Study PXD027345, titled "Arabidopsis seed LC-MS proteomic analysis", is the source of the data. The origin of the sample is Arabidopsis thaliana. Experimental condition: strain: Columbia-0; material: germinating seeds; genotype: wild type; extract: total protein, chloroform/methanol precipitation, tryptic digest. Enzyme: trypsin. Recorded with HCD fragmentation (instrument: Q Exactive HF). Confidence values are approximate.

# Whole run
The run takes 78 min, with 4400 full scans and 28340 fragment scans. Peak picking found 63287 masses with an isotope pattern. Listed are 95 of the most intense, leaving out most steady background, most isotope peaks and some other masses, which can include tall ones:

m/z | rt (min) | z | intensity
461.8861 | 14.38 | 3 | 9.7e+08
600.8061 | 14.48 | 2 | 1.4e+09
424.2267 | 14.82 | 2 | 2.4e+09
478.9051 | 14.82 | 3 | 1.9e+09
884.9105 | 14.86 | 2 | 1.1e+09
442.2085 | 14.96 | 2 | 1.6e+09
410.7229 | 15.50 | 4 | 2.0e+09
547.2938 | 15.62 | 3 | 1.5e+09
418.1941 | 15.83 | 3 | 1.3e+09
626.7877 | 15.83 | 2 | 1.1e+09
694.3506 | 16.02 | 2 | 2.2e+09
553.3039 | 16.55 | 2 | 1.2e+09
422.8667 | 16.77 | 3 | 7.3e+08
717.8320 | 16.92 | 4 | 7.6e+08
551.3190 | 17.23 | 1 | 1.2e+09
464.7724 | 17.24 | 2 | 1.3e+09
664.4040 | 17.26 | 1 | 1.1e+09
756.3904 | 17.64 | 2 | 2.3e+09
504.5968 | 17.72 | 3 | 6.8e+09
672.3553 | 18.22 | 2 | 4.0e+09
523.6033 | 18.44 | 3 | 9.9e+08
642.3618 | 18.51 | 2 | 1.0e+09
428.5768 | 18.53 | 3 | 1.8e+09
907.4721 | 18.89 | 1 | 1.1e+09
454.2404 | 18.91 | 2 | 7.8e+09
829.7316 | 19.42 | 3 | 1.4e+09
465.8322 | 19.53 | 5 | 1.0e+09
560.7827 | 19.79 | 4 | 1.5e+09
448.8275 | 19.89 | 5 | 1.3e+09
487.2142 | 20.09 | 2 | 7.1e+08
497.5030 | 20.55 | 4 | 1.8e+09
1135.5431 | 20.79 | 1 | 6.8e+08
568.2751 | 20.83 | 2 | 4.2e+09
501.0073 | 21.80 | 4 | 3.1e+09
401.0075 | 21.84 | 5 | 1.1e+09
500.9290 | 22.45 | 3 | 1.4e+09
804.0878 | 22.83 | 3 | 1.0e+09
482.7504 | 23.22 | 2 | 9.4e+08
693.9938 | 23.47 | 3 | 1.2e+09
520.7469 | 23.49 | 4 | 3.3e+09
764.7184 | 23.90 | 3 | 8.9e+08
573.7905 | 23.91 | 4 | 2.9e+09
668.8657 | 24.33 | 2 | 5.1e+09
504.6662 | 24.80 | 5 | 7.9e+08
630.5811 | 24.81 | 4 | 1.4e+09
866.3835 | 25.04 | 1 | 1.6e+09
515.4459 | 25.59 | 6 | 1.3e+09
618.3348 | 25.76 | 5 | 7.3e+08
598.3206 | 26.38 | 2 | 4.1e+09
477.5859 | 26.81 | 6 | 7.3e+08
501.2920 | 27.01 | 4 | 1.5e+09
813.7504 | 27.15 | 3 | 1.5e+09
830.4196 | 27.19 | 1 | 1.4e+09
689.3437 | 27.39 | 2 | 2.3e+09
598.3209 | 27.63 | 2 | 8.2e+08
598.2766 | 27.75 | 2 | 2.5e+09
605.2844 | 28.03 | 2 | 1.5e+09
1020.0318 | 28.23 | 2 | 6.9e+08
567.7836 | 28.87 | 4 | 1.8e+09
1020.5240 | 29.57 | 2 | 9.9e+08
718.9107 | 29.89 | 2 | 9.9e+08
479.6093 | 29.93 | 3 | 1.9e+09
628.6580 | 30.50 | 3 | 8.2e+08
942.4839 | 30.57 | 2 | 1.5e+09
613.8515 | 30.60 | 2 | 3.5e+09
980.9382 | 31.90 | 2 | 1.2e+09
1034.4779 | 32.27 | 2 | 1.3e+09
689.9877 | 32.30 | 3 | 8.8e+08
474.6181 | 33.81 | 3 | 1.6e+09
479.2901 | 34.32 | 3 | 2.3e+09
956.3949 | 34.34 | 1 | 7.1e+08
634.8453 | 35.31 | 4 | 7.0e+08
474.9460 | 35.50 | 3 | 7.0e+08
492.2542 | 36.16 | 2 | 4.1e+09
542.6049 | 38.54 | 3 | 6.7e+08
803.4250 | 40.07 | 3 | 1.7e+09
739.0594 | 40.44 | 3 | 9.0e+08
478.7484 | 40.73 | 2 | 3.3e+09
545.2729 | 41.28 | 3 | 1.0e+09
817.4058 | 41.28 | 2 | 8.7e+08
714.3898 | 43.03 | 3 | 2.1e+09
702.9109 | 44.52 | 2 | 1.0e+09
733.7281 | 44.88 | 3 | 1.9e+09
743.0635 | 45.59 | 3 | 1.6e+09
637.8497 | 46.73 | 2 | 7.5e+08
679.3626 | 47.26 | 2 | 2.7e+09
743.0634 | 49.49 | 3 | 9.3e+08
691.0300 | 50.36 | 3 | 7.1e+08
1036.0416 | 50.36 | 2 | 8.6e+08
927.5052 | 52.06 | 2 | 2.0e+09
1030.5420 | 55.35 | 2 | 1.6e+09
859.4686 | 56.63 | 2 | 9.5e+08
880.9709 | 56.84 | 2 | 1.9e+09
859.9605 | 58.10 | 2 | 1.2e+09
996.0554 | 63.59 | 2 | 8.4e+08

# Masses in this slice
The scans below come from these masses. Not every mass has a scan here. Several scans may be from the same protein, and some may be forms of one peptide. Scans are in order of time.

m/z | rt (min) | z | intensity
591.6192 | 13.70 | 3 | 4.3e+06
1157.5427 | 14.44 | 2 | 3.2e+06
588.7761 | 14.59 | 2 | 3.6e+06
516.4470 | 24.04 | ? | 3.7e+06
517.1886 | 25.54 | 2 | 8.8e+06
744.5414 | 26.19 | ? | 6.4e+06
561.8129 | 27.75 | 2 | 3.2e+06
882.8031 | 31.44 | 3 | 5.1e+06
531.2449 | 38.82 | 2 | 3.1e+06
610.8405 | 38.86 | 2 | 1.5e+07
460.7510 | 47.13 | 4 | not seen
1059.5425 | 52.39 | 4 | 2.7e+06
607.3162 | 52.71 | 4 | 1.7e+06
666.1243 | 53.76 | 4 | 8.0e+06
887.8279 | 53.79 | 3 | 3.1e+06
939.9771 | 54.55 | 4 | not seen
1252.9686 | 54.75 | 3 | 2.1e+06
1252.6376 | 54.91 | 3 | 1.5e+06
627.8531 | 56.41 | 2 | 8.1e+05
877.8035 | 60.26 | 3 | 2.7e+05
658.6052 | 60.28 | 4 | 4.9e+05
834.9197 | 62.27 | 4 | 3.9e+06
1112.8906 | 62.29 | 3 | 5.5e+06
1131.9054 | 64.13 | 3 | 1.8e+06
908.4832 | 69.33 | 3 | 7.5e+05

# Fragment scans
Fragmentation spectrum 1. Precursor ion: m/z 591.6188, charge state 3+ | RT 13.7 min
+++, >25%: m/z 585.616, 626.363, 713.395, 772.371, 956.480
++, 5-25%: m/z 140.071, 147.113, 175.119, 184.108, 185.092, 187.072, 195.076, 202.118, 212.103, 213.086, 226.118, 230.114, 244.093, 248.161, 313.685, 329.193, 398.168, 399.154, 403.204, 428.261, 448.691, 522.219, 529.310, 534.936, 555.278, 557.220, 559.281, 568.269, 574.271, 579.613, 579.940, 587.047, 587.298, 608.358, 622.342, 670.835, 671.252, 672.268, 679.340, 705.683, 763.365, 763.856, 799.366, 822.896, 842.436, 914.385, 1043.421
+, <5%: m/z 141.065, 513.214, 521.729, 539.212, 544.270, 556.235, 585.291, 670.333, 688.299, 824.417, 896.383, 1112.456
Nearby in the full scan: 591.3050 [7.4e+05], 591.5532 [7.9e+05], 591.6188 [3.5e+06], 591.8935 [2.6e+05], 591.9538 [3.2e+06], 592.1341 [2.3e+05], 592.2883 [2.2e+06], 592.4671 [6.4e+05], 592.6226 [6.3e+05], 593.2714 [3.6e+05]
Candidate: QTGEGTDKNESPTVGPR
Assignment confidence: almost certain, 99%
Source protein: WD-40 repeat-containing protein MSI4 (MSI4, O22607)
Annotated peaks:
y1 175.119
internal SP 185.092
internal GE 187.072
a2 202.118
b2-H2O 212.103
b2-NH3 213.086
b2 230.114
internal NE 244.093
y6^2 313.685
y3 329.193
b4-H2O 398.168
b4-NH3 399.154
y4 428.261
b10-H2O^2 521.729
b10-NH3^2 522.219
y5 529.310
b6-H2O 556.235
b6-NH3 557.220
precursor-H2O^3 585.616
y6-H2O 608.358
y6 626.363
y13-H2O^2 670.333
y13-H2O^2 M+1 670.835
y13^2 679.340
y7 713.395
y15-H2O^2 763.365
y15-NH3^2 763.856
y15^2 772.371
b8-H2O 799.366
y16^2 822.896
y8 842.436
b9-NH3 914.385
y9 956.480
b10-NH3 1043.421

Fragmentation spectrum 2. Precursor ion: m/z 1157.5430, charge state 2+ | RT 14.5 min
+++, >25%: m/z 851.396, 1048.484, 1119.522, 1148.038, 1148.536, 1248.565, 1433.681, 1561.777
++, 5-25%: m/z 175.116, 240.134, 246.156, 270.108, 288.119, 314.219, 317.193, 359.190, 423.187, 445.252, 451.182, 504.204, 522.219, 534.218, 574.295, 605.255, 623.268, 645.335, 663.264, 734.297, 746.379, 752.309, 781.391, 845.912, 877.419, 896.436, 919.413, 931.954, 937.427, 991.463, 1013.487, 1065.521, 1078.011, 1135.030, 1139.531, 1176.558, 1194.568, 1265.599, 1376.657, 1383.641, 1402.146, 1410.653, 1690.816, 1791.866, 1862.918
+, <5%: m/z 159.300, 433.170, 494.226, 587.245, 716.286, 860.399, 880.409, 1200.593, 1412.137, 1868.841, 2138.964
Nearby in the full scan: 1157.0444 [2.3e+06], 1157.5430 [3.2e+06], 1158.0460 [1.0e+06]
Candidate: no reliable match

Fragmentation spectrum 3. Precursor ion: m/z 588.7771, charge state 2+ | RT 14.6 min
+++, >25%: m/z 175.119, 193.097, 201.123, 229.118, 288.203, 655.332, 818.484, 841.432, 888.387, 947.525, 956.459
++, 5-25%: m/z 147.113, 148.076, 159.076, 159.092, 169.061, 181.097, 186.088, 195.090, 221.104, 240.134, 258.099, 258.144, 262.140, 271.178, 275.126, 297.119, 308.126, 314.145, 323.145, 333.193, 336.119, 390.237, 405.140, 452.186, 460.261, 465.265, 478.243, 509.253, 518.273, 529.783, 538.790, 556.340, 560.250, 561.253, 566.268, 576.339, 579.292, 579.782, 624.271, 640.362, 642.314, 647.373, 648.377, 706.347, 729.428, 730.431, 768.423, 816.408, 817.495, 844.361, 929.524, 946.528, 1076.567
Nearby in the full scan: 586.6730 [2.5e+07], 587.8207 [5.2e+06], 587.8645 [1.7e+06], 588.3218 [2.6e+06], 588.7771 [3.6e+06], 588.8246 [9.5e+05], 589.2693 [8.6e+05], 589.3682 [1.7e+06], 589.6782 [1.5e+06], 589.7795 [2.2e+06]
Candidate: [Carbamidomethyl]-YDSVHGQWK
Assignment confidence: highly likely, 85%
Source protein: Glyceraldehyde-3-phosphate dehydrogenase GAPC2, cytosolic (GAPC2, Q9FX54) (or a close relative)
Annotated peaks:
y1 147.113
W immonium 159.092
a1 193.097
a2 308.126
internal HGQ 323.145
y2 333.193
b2 336.119
b3-H2O 405.140
y4 518.273
y5 655.332
y7 841.432
b7 844.361
y8 956.459

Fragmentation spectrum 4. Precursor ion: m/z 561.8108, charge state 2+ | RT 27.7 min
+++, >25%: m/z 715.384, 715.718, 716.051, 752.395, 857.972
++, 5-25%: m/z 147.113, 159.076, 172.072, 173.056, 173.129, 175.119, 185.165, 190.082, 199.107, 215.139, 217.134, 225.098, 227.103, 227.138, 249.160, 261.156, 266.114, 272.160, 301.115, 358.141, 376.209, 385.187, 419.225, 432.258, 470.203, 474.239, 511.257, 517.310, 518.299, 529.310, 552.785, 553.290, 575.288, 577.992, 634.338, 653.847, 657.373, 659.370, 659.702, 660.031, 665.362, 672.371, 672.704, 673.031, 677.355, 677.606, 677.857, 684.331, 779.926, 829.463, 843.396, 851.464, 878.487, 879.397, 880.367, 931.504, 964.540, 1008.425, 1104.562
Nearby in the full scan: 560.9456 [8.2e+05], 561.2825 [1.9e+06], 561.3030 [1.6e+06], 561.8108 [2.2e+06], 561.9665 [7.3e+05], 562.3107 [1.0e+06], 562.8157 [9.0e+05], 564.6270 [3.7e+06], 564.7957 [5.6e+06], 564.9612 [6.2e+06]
Candidate: SALVSFVSANK
Assignment confidence: almost certain, 99%
Source protein: Protein disulfide isomerase-like 1-4 (PDIL1-4, Q9FF55)
Annotated peaks:
y1 147.113
b2 159.076
y2 261.156
b3 272.160
y4 419.225
y5 518.299
y6 665.362
y7 752.395
y8 851.464
y9 964.540

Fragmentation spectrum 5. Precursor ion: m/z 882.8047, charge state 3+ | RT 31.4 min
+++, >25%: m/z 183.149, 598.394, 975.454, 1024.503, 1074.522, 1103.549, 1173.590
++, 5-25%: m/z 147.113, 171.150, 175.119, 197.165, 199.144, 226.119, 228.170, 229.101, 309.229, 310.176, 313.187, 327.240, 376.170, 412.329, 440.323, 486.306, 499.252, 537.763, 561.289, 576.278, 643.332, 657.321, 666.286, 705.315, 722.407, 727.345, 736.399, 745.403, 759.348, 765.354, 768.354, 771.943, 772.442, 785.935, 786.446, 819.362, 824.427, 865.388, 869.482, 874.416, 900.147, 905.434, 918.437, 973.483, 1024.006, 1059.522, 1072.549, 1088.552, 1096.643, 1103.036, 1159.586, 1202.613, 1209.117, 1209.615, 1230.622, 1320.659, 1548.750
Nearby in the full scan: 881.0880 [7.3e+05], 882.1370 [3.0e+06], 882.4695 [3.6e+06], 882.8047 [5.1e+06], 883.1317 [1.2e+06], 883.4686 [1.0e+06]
Candidate: KVVISAPSKDAPMFVVGVNEHEYK selected as M+2
Assignment confidence: almost certain, 99%
Source protein: Glyceraldehyde-3-phosphate dehydrogenase GAPC2, cytosolic (GAPC2, Q9FX54) (or a close relative)
Annotated peaks:
y1 147.113
internal VV-CO 171.150
internal VV 199.144
b2 228.170
internal PM 229.101
b3-H2O 309.229
y2 310.176
internal PSK 313.187
b3 327.240
internal PMF 376.170
a4 412.329
b4 440.323
internal PSKDA 499.252
y9^2 537.763
y4 576.278
b6 598.394
y5 705.315
b14^2 736.399
b15^2 785.935
y6 819.362
y7 918.437
y8 975.454
y18^2 1024.006
y18^2 M+1 1024.503
y19^2 1059.522
y9 1074.522
b11 1096.643
y20^2 1103.036
y21^2 1159.586
y10 1173.590
y22^2 1209.117
y22^2 M+1 1209.615
y11 1320.659
y13 1548.750

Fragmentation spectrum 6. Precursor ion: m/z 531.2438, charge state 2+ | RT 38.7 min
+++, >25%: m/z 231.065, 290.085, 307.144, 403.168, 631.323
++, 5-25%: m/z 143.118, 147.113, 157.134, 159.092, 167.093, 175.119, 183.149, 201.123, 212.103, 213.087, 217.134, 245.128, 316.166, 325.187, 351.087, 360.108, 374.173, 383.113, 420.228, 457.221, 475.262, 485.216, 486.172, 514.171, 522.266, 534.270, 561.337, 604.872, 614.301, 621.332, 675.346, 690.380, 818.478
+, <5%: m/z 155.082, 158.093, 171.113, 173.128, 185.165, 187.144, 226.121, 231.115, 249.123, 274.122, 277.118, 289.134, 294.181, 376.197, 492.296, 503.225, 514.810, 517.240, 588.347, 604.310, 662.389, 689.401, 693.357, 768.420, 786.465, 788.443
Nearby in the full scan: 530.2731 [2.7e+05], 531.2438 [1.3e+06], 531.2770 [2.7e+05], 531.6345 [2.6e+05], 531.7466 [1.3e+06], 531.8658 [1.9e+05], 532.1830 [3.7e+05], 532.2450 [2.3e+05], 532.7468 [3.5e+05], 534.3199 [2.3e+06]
Candidate: no reliable match

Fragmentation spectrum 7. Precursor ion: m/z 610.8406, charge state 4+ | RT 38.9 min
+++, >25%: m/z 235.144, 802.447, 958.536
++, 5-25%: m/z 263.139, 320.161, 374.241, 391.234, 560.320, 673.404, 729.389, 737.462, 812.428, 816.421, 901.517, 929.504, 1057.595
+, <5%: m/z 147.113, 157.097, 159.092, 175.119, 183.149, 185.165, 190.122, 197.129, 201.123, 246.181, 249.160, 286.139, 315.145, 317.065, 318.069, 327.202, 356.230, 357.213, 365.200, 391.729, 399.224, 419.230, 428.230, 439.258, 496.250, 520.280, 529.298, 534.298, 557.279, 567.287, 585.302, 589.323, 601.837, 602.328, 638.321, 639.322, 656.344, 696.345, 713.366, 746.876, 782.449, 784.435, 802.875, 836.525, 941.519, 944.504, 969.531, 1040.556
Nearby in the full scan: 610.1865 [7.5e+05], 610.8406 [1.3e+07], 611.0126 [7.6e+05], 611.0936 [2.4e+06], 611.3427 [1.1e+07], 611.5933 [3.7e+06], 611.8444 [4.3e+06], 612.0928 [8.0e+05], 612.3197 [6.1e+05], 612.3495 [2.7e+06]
Candidate: none found

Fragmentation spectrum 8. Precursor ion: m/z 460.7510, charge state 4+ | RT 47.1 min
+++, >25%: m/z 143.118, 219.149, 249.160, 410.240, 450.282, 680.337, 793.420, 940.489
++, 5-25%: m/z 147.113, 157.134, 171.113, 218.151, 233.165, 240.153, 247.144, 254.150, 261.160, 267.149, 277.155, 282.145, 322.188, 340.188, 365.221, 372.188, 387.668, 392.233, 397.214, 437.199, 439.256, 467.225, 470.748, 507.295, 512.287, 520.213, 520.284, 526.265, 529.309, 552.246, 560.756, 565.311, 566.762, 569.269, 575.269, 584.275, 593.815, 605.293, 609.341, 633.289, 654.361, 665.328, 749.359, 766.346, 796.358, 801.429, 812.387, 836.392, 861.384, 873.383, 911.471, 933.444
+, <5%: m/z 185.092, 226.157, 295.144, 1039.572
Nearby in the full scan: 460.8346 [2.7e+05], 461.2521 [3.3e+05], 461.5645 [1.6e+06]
Candidate: KPPSPFFVFLDDFRK
Assignment confidence: almost certain, 99%
Source protein: High mobility group B protein 5 (HMGB5, O49597)
Annotated peaks:
y1 147.113
b2 226.157
b5^2 254.150
internal PPS 282.145
b4-H2O 392.233
y6^2 397.214
b4 410.240
y3 450.282
y7^2 470.748
b5 507.295
y8^2 520.284
internal PPSPF 526.265
y4 565.311
y9^2 593.815
b6 654.361
y5 680.337
y6 793.420
b7 801.429
y7 940.489

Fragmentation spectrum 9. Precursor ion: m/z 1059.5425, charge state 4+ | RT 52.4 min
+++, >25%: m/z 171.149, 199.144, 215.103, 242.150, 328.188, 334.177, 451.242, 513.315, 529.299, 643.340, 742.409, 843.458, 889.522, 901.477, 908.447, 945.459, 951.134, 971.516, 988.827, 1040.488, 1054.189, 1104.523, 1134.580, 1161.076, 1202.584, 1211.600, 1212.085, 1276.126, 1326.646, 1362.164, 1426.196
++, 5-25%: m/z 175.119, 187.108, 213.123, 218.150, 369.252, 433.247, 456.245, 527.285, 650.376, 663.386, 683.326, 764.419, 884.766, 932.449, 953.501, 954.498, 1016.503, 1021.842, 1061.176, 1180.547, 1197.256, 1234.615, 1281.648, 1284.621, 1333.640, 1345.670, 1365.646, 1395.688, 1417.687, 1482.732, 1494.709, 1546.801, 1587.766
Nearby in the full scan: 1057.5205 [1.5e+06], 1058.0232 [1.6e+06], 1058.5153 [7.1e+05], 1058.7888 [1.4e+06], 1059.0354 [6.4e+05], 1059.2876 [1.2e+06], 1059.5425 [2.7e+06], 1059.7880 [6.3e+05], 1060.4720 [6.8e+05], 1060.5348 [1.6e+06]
Candidate: VVLGYLNSLVGVEHDQLNAASKAEDDVNFYQTVNPDVAK selected as M+3
Assignment confidence: more likely than not, 80%
Close rivals: VVLGYLN[Deamidated]SLVGVEHDQLNAASKAEDDVNFYQTVNPDVAK selected as M+2 - less likely, 5%
Source protein: Protein disulfide isomerase-like 1-4 (PDIL1-4, Q9FF55)
Annotated peaks under the best match:
a2 171.149
b2 199.144
y2 218.150
internal LGY 334.177
b4 369.252
internal VLGY 433.247
y5 529.299
y6 643.340
y7 742.409
y8 843.458
y9-H2O 953.501
y9-NH3 954.498
y9 971.516
y10 1134.580
b33^3 1197.256
y11 1281.648
y12 1395.688
y29^2 1587.766

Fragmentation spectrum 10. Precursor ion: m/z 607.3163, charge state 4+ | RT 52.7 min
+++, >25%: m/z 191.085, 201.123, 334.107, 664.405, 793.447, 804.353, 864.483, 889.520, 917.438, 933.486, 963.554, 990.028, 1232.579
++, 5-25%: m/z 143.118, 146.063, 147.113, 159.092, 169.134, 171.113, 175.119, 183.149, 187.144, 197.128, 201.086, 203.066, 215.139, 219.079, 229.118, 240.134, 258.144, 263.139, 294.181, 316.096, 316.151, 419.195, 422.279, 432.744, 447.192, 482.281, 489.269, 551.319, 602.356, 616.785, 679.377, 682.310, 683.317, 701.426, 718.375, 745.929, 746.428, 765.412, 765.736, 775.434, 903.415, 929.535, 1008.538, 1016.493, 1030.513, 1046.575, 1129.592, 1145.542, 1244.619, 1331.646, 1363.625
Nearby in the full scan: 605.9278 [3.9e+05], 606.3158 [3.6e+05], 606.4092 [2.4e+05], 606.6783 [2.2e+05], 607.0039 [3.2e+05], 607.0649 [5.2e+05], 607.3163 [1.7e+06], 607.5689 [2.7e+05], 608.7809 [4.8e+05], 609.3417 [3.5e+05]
Candidate: MSDLIYRPEEEVVAELEKFK selected as M+1
Assignment confidence: almost certain, 99%
Source protein: WD-40 repeat-containing protein MSI4 (MSI4, O22607)
Annotated peaks:
internal VA-CO 143.118
y1 147.113
internal VA 171.113
a2 191.085
internal AE 201.086
internal DL-CO 201.123
internal SD 203.066
b2 219.079
internal DL 229.118
internal EK-H2O 240.134
internal EK 258.144
y2 294.181
b3-H2O 316.096
internal SDL 316.151
b3 334.107
a4 419.195
y3 422.279
y7^2 432.744
b4 447.192
y8^2 482.281
y4 551.319
y5 664.405
b11^2 682.310
y19^3 765.412
y6-H2O 775.434
y6 793.447
y7 864.483
y15^2 933.486
y8 963.554
y16^2 990.028
y17^2 1046.575
b11 1363.625

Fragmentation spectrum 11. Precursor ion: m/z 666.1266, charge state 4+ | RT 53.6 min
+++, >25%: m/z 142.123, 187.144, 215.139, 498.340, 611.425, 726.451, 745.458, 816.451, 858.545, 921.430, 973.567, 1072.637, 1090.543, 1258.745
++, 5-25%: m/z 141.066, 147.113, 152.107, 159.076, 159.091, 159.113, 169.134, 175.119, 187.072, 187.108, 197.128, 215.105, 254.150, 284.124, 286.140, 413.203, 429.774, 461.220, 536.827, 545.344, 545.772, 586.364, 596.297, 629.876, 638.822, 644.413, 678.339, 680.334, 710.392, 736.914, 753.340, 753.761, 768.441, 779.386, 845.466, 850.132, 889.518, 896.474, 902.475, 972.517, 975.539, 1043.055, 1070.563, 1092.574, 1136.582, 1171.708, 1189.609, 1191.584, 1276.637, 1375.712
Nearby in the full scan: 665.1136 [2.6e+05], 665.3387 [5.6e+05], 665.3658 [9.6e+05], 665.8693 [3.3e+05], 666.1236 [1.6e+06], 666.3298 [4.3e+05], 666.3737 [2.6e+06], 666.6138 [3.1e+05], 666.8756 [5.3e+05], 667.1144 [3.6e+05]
Candidate: LTGMSFRVPTVDVSVVDLTVRLEK
Assignment confidence: almost certain, 99%
Source protein: Glyceraldehyde-3-phosphate dehydrogenase GAPC2, cytosolic (GAPC2, Q9FX54) (or a close relative)
Annotated peaks:
internal TG-H2O 141.066
y1 147.113
internal TG 159.076
internal VS-CO 159.113
internal VS 187.108
a2 187.144
b2-H2O 197.128
internal VD 215.105
b2 215.139
b3-H2O 254.150
internal PTVD 413.203
y7^2 429.774
y9^2 536.827
y4 545.344
y10^2 586.364
y11^2 629.876
y5 644.413
y13^2 736.914
y6 745.458
y20^3 753.761
y22^3 816.451
y23^3 850.132
y7 858.545
b17^2 902.475
y8 973.567
y9 1072.637
y10 1171.708
y11 1258.745

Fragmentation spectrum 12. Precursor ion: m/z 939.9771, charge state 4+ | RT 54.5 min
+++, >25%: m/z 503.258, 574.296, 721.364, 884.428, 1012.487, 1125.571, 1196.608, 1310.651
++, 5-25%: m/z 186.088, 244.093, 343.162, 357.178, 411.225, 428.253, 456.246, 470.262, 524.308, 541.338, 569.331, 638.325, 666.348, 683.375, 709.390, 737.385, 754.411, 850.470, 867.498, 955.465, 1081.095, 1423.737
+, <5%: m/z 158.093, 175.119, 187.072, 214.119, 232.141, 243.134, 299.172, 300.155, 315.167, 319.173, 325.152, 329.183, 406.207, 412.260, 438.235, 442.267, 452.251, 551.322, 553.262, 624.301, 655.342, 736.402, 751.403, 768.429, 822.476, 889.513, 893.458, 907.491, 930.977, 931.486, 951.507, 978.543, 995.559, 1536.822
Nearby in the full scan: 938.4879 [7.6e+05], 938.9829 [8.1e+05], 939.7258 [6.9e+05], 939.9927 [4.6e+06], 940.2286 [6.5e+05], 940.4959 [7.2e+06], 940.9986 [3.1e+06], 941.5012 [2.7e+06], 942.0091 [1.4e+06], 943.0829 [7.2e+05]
Candidate: unassigned

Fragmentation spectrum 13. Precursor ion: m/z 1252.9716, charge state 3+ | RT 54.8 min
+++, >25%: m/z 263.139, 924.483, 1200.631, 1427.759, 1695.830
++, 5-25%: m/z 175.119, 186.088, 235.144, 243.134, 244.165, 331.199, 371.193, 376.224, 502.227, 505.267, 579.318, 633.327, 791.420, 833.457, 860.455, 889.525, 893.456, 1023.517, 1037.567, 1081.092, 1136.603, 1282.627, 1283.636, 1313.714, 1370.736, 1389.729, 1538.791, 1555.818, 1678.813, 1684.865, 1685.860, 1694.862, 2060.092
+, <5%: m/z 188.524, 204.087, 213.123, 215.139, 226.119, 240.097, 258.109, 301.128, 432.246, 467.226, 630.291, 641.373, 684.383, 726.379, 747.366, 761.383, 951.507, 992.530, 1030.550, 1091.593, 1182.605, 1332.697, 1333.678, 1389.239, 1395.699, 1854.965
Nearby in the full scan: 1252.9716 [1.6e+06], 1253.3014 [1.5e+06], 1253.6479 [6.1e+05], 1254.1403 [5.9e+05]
Candidate: NAAEGSYDAVIVDSSDPIGPAKELFEKPFFQSVAR selected as M+2
Assignment confidence: about even, 60%
Source protein: Spermidine synthase 1 (SPDSYN1, Q9ZUB3), if the peptide is right
Annotated peaks:
y1 175.119
b2 186.088
b3-NH3 240.097
y12-NH3^2 726.379
y8 951.507
y19^2 1081.092
y24^2 1332.697
y25^2 1389.239
y25^2 M+1 1389.729

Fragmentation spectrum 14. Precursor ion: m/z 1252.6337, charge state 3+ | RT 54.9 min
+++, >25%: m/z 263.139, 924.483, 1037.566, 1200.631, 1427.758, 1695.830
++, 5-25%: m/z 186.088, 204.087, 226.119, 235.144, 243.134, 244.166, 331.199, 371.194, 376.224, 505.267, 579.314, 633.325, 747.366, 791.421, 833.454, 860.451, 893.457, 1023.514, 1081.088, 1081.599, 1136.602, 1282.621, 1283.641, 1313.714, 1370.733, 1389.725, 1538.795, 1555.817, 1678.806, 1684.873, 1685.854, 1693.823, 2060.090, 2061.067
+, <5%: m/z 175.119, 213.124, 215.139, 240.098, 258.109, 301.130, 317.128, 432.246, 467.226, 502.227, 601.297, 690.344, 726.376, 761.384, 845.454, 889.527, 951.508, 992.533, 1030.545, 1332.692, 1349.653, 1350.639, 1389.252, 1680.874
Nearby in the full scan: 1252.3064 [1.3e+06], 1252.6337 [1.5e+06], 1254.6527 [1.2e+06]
Candidate: NAAEGSYDAVIVDSSDPIGPAKELFEKPFFQSVAR selected as M+1
Assignment confidence: less likely, 35%
Source protein: Spermidine synthase 1 (SPDSYN1, Q9ZUB3), if the peptide is right
Annotated peaks:
y1 175.119
b2 186.088
b3-NH3 240.098
y8 951.508
y19^2 1081.088
y24^2 1332.692

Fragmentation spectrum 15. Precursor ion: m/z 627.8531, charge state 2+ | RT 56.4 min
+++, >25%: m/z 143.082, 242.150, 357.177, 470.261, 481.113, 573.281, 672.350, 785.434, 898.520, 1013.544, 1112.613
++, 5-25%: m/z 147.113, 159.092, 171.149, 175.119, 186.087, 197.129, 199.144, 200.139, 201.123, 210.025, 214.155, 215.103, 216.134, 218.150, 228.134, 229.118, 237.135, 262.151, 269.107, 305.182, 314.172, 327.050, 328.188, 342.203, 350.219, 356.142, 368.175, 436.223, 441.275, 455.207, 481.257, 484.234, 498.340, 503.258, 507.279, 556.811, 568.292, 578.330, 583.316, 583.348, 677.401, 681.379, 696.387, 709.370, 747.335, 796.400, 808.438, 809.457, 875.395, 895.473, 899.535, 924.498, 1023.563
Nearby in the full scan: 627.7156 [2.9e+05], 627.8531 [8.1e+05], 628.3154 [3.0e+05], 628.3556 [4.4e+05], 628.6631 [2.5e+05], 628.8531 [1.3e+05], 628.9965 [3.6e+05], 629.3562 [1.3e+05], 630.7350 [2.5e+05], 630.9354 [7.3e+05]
Candidate: [Carbamyl]-VVDLIVHMSKA
Assignment confidence: highly likely, 85%
Source protein: Glyceraldehyde-3-phosphate dehydrogenase GAPC2, cytosolic (GAPC2, Q9FX54) (or a close relative)
Annotated peaks:
b1 143.082
y2-H2O 200.139
y2-NH3 201.123
a2 214.155
internal VD 215.103
internal SK 216.134
y2 218.150
internal DL 229.118
internal VH 237.135
b2 242.150
internal HM 269.107
y3 305.182
internal VDL 328.188
internal DLI 342.203
internal IVH 350.219
b3 357.177
internal VHM 368.175
y4 436.223
internal VHMS 455.207
b4 470.261
internal IVHM 481.257
internal HMSK 484.234
y9^2 507.279
y10^2 556.811
y5 573.281
b5 583.348
y6 672.350
y7 785.434
y8 898.520
y9 1013.544
y10 1112.613

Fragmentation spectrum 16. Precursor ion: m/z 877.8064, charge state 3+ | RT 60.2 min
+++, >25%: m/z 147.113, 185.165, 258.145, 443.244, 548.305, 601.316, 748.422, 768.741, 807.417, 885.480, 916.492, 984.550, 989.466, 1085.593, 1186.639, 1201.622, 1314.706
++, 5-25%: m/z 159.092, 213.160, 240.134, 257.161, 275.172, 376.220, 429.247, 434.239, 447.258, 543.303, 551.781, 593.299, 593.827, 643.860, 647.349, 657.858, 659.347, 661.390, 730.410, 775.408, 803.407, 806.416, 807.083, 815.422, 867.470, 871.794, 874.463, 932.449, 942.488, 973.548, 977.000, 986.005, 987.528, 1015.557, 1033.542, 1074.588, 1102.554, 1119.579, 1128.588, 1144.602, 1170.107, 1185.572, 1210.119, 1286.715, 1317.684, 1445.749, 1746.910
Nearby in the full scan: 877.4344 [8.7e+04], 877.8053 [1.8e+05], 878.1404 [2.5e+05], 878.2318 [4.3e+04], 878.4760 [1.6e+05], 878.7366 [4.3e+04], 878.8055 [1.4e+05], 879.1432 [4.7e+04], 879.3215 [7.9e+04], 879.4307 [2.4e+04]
Candidate: VIN[Deamidated]DRFGIVEGLMTTVHSITATQK
Assignment confidence: highly likely, 90%
Source protein: Glyceraldehyde-3-phosphate dehydrogenase GAPC2, cytosolic (GAPC2, Q9FX54) (or a close relative)
Annotated peaks:
y1 147.113
a2 185.165
b2 213.160
y2-H2O 257.161
y2-NH3 258.145
y2 275.172
y3 376.220
y4-H2O 429.247
y8-H2O^2 434.239
y8^2 443.244
y4 447.258
y10^2 543.303
y5 548.305
y11^2 593.827
b11^2 601.316
b12^2 657.858
y12^2 659.347
y6 661.390
y7-H2O 730.410
y7 748.422
y21^3 768.741
a7 775.408
b7 803.407
y22^3 807.083
y22^3 M+1 807.417
b15-H2O^2 815.422
y8-H2O 867.470
precursor-H2O^3 871.794
y8 885.480
b8 916.492
b17^2 942.488
b18-H2O^2 977.000
y9 984.550
b18^2 986.005
b9 1015.557
b19-H2O^2 1033.542
y10 1085.593
b21-H2O^2 1119.579
b21^2 1128.588
b10 1144.602
b22-H2O^2 1170.107
y11 1186.639
b11 1201.622
y22^2 1210.119
a12 1286.715
b12 1314.706
y12 1317.684
b13 1445.749
b16 1746.910

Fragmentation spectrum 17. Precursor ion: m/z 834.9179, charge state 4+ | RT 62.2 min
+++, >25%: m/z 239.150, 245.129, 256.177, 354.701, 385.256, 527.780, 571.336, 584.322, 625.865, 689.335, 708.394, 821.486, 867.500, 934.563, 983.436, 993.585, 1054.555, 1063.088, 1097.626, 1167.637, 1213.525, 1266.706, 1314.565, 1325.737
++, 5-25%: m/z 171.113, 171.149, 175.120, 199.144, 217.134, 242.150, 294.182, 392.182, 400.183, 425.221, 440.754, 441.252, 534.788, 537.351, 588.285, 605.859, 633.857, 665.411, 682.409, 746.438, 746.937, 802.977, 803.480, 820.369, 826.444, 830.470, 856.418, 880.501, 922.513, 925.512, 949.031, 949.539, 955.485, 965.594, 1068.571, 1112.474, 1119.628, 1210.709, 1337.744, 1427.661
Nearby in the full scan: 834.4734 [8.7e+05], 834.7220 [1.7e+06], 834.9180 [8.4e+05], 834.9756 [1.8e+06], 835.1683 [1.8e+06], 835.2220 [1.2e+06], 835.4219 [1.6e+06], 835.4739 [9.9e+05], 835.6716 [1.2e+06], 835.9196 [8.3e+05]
Candidate: VVLQRDDVELVAVNDPFITTEYMTYMFK
Assignment confidence: almost certain, 99%
Source protein: Glyceraldehyde-3-phosphate dehydrogenase GAPC2, cytosolic (GAPC2, Q9FX54) (or a close relative)
Annotated peaks:
a2 171.149
b2 199.144
y2 294.182
internal AVND 400.183
y3 425.221
b9^2 527.780
b10^2 584.322
y4 588.285
b11^2 633.857
y5 689.335
y6 820.369
b7 826.444
b8 925.512
y7 983.436
b9 1054.555
y8 1112.474
b10 1167.637
y9 1213.525
b11 1266.706
y10 1314.565
b12 1337.744
y11 1427.661

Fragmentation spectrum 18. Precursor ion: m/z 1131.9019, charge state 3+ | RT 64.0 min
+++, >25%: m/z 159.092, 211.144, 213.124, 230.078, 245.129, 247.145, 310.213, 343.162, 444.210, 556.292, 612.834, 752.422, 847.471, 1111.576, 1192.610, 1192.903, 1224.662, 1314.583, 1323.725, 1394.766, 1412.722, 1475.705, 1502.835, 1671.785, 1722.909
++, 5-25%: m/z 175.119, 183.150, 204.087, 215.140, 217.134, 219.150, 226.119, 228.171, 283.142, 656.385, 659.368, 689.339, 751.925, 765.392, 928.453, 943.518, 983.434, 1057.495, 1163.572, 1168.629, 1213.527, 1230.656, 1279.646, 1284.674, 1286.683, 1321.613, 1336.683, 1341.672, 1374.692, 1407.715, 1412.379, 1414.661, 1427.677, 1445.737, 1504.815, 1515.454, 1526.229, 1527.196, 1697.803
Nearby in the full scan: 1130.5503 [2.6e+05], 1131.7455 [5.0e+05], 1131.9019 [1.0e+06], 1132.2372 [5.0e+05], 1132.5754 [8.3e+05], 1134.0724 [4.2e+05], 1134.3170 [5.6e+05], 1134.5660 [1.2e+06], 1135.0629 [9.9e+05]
Candidate: [Carbamidomethyl]-VVLQRDDVELVAVNDPFITTEYMTYMFK
Assignment confidence: less likely, 10%
Close rivals: VVLQRDDVE[Carbamidomethyl]LVAVNDPFITTEYMTYMFK - less likely, 5%; VVLQRDD[Carbamidomethyl]VELVAVNDPFITTEYMTYMFK - less likely, 5%; VVLQRD[Carbamidomethyl]DVELVAVNDPFITTEYMTYMFK - less likely, 5%
Source protein: Glyceraldehyde-3-phosphate dehydrogenase GAPC2, cytosolic (GAPC2, Q9FX54) (or a close relative), if the peptide is right
Annotated peaks under the best match:
a2 228.171
b9^2 556.292
b10^2 612.834
y5 689.339
y7 983.434
b9 1111.576
y9 1213.527
b10 1224.662
y10 1314.583
b11 1323.725
b12 1394.766
y13 1671.785
b15 1722.909

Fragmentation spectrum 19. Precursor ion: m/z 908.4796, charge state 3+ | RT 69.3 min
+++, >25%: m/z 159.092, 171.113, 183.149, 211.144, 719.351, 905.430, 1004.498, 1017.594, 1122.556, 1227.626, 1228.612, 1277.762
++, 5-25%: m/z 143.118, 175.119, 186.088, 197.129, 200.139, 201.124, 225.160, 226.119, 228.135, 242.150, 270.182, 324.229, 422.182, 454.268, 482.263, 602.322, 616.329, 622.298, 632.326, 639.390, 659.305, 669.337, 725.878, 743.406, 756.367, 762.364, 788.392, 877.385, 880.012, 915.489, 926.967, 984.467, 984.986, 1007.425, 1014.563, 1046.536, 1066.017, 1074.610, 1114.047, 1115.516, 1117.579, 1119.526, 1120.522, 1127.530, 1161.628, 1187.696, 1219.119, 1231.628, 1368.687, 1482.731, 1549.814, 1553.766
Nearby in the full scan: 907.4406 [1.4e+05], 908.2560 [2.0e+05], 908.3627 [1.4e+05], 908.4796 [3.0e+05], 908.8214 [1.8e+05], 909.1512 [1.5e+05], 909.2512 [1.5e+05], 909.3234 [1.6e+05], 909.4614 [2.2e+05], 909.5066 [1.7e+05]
Candidate: GLVPILYDWLANHNLVWPSLSC[Carbamidomethyl]R
Assignment confidence: almost certain, 99%
Source protein: WD-40 repeat-containing protein MSI4 (MSI4, O22607)
Annotated peaks:
a2 143.118
W immonium 159.092
b2 171.113
y1 175.119
internal PI-CO 183.149
internal AN 186.088
internal VP 197.129
internal NL-CO 200.139
internal SL 201.124
internal PI 211.144
internal NL 228.135
b3 270.182
internal PIL 324.229
y3 422.182
internal PILYD 602.322
y5 622.298
y6 719.351
y7 905.430
y15^2 926.967
y8 1004.498
y17^2 1066.017
y18-NH3^2 1114.047
y9 1117.579
y18^2 1122.556
y20-NH3^2 1219.119
y20^2 1227.626
y10 1231.628
y11 1368.687
y12 1482.731
y13 1553.766

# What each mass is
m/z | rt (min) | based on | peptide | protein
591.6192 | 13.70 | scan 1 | QTGEGTDKNESPTVGPR | MSI4
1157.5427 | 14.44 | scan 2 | not assigned | -
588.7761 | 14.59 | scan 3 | [Carbamidomethyl]-YDSVHGQWK | GAPC2 (or a close relative)
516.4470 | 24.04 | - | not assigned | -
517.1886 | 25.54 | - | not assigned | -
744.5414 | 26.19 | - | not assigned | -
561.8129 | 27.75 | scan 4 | SALVSFVSANK | PDIL1-4
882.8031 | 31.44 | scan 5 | KVVISAPSKDAPMFVVGVNEHEYK selected as M+2 | GAPC2 (or a close relative)
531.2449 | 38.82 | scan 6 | not assigned | -
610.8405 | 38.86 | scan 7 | not assigned | -
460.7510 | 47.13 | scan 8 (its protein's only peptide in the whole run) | KPPSPFFVFLDDFRK | HMGB5 (rests on one peptide)
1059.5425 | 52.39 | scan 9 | VVLGYLNSLVGVEHDQLNAASKAEDDVNFYQTVNPDVAK selected as M+3 (uncertain) | PDIL1-4
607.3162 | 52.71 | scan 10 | MSDLIYRPEEEVVAELEKFK selected as M+1 | MSI4
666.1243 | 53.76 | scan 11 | LTGMSFRVPTVDVSVVDLTVRLEK | GAPC2 (or a close relative)
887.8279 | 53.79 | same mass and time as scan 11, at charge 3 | LTGMSFRVPTVDVSVVDLTVRLEK | GAPC2 (or a close relative)
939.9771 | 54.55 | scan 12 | not assigned | -
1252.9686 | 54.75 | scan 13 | NAAEGSYDAVIVDSSDPIGPAKELFEKPFFQSVAR selected as M+2 (uncertain) | SPDSYN1, if the peptide is right
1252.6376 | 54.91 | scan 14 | NAAEGSYDAVIVDSSDPIGPAKELFEKPFFQSVAR selected as M+1 (only a guess) | SPDSYN1, if the peptide is right
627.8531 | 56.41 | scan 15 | [Carbamyl]-VVDLIVHMSKA | GAPC2 (or a close relative)
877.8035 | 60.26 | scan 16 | VIN[Deamidated]DRFGIVEGLMTTVHSITATQK | GAPC2 (or a close relative)
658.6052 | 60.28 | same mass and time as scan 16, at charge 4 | VIN[Deamidated]DRFGIVEGLMTTVHSITATQK | GAPC2 (or a close relative)
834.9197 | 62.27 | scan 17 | VVLQRDDVELVAVNDPFITTEYMTYMFK | GAPC2 (or a close relative)
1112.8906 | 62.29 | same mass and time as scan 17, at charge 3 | VVLQRDDVELVAVNDPFITTEYMTYMFK | GAPC2 (or a close relative)
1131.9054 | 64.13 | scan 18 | [Carbamidomethyl]-VVLQRDDVELVAVNDPFITTEYMTYMFK (only a guess) | GAPC2 (or a close relative), if the peptide is right
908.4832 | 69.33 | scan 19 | GLVPILYDWLANHNLVWPSLSC[Carbamidomethyl]R | MSI4

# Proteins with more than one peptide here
- Scans 1, 10 and 19: 3 peptides of WD-40 repeat-containing protein MSI4 (MSI4, O22607). These scans cover residues 73-95, 269-285 and 478-497 of its 507 residues.
- Scans 3, 5, 11, 15, 16 and 17: 6 peptides of Glyceraldehyde-3-phosphate dehydrogenase GAPC2, cytosolic (GAPC2, Q9FX54). These scans cover residues 23-59, 122-145, 167-190, 232-255 and 328-338 of its 338 residues. Each could also come from a close relative. Scan 18 may belong here too.
- Scans 4 and 9: 2 peptides of Protein disulfide isomerase-like 1-4 (PDIL1-4, Q9FF55). These scans cover residues 230-268 and 301-311 of its 597 residues.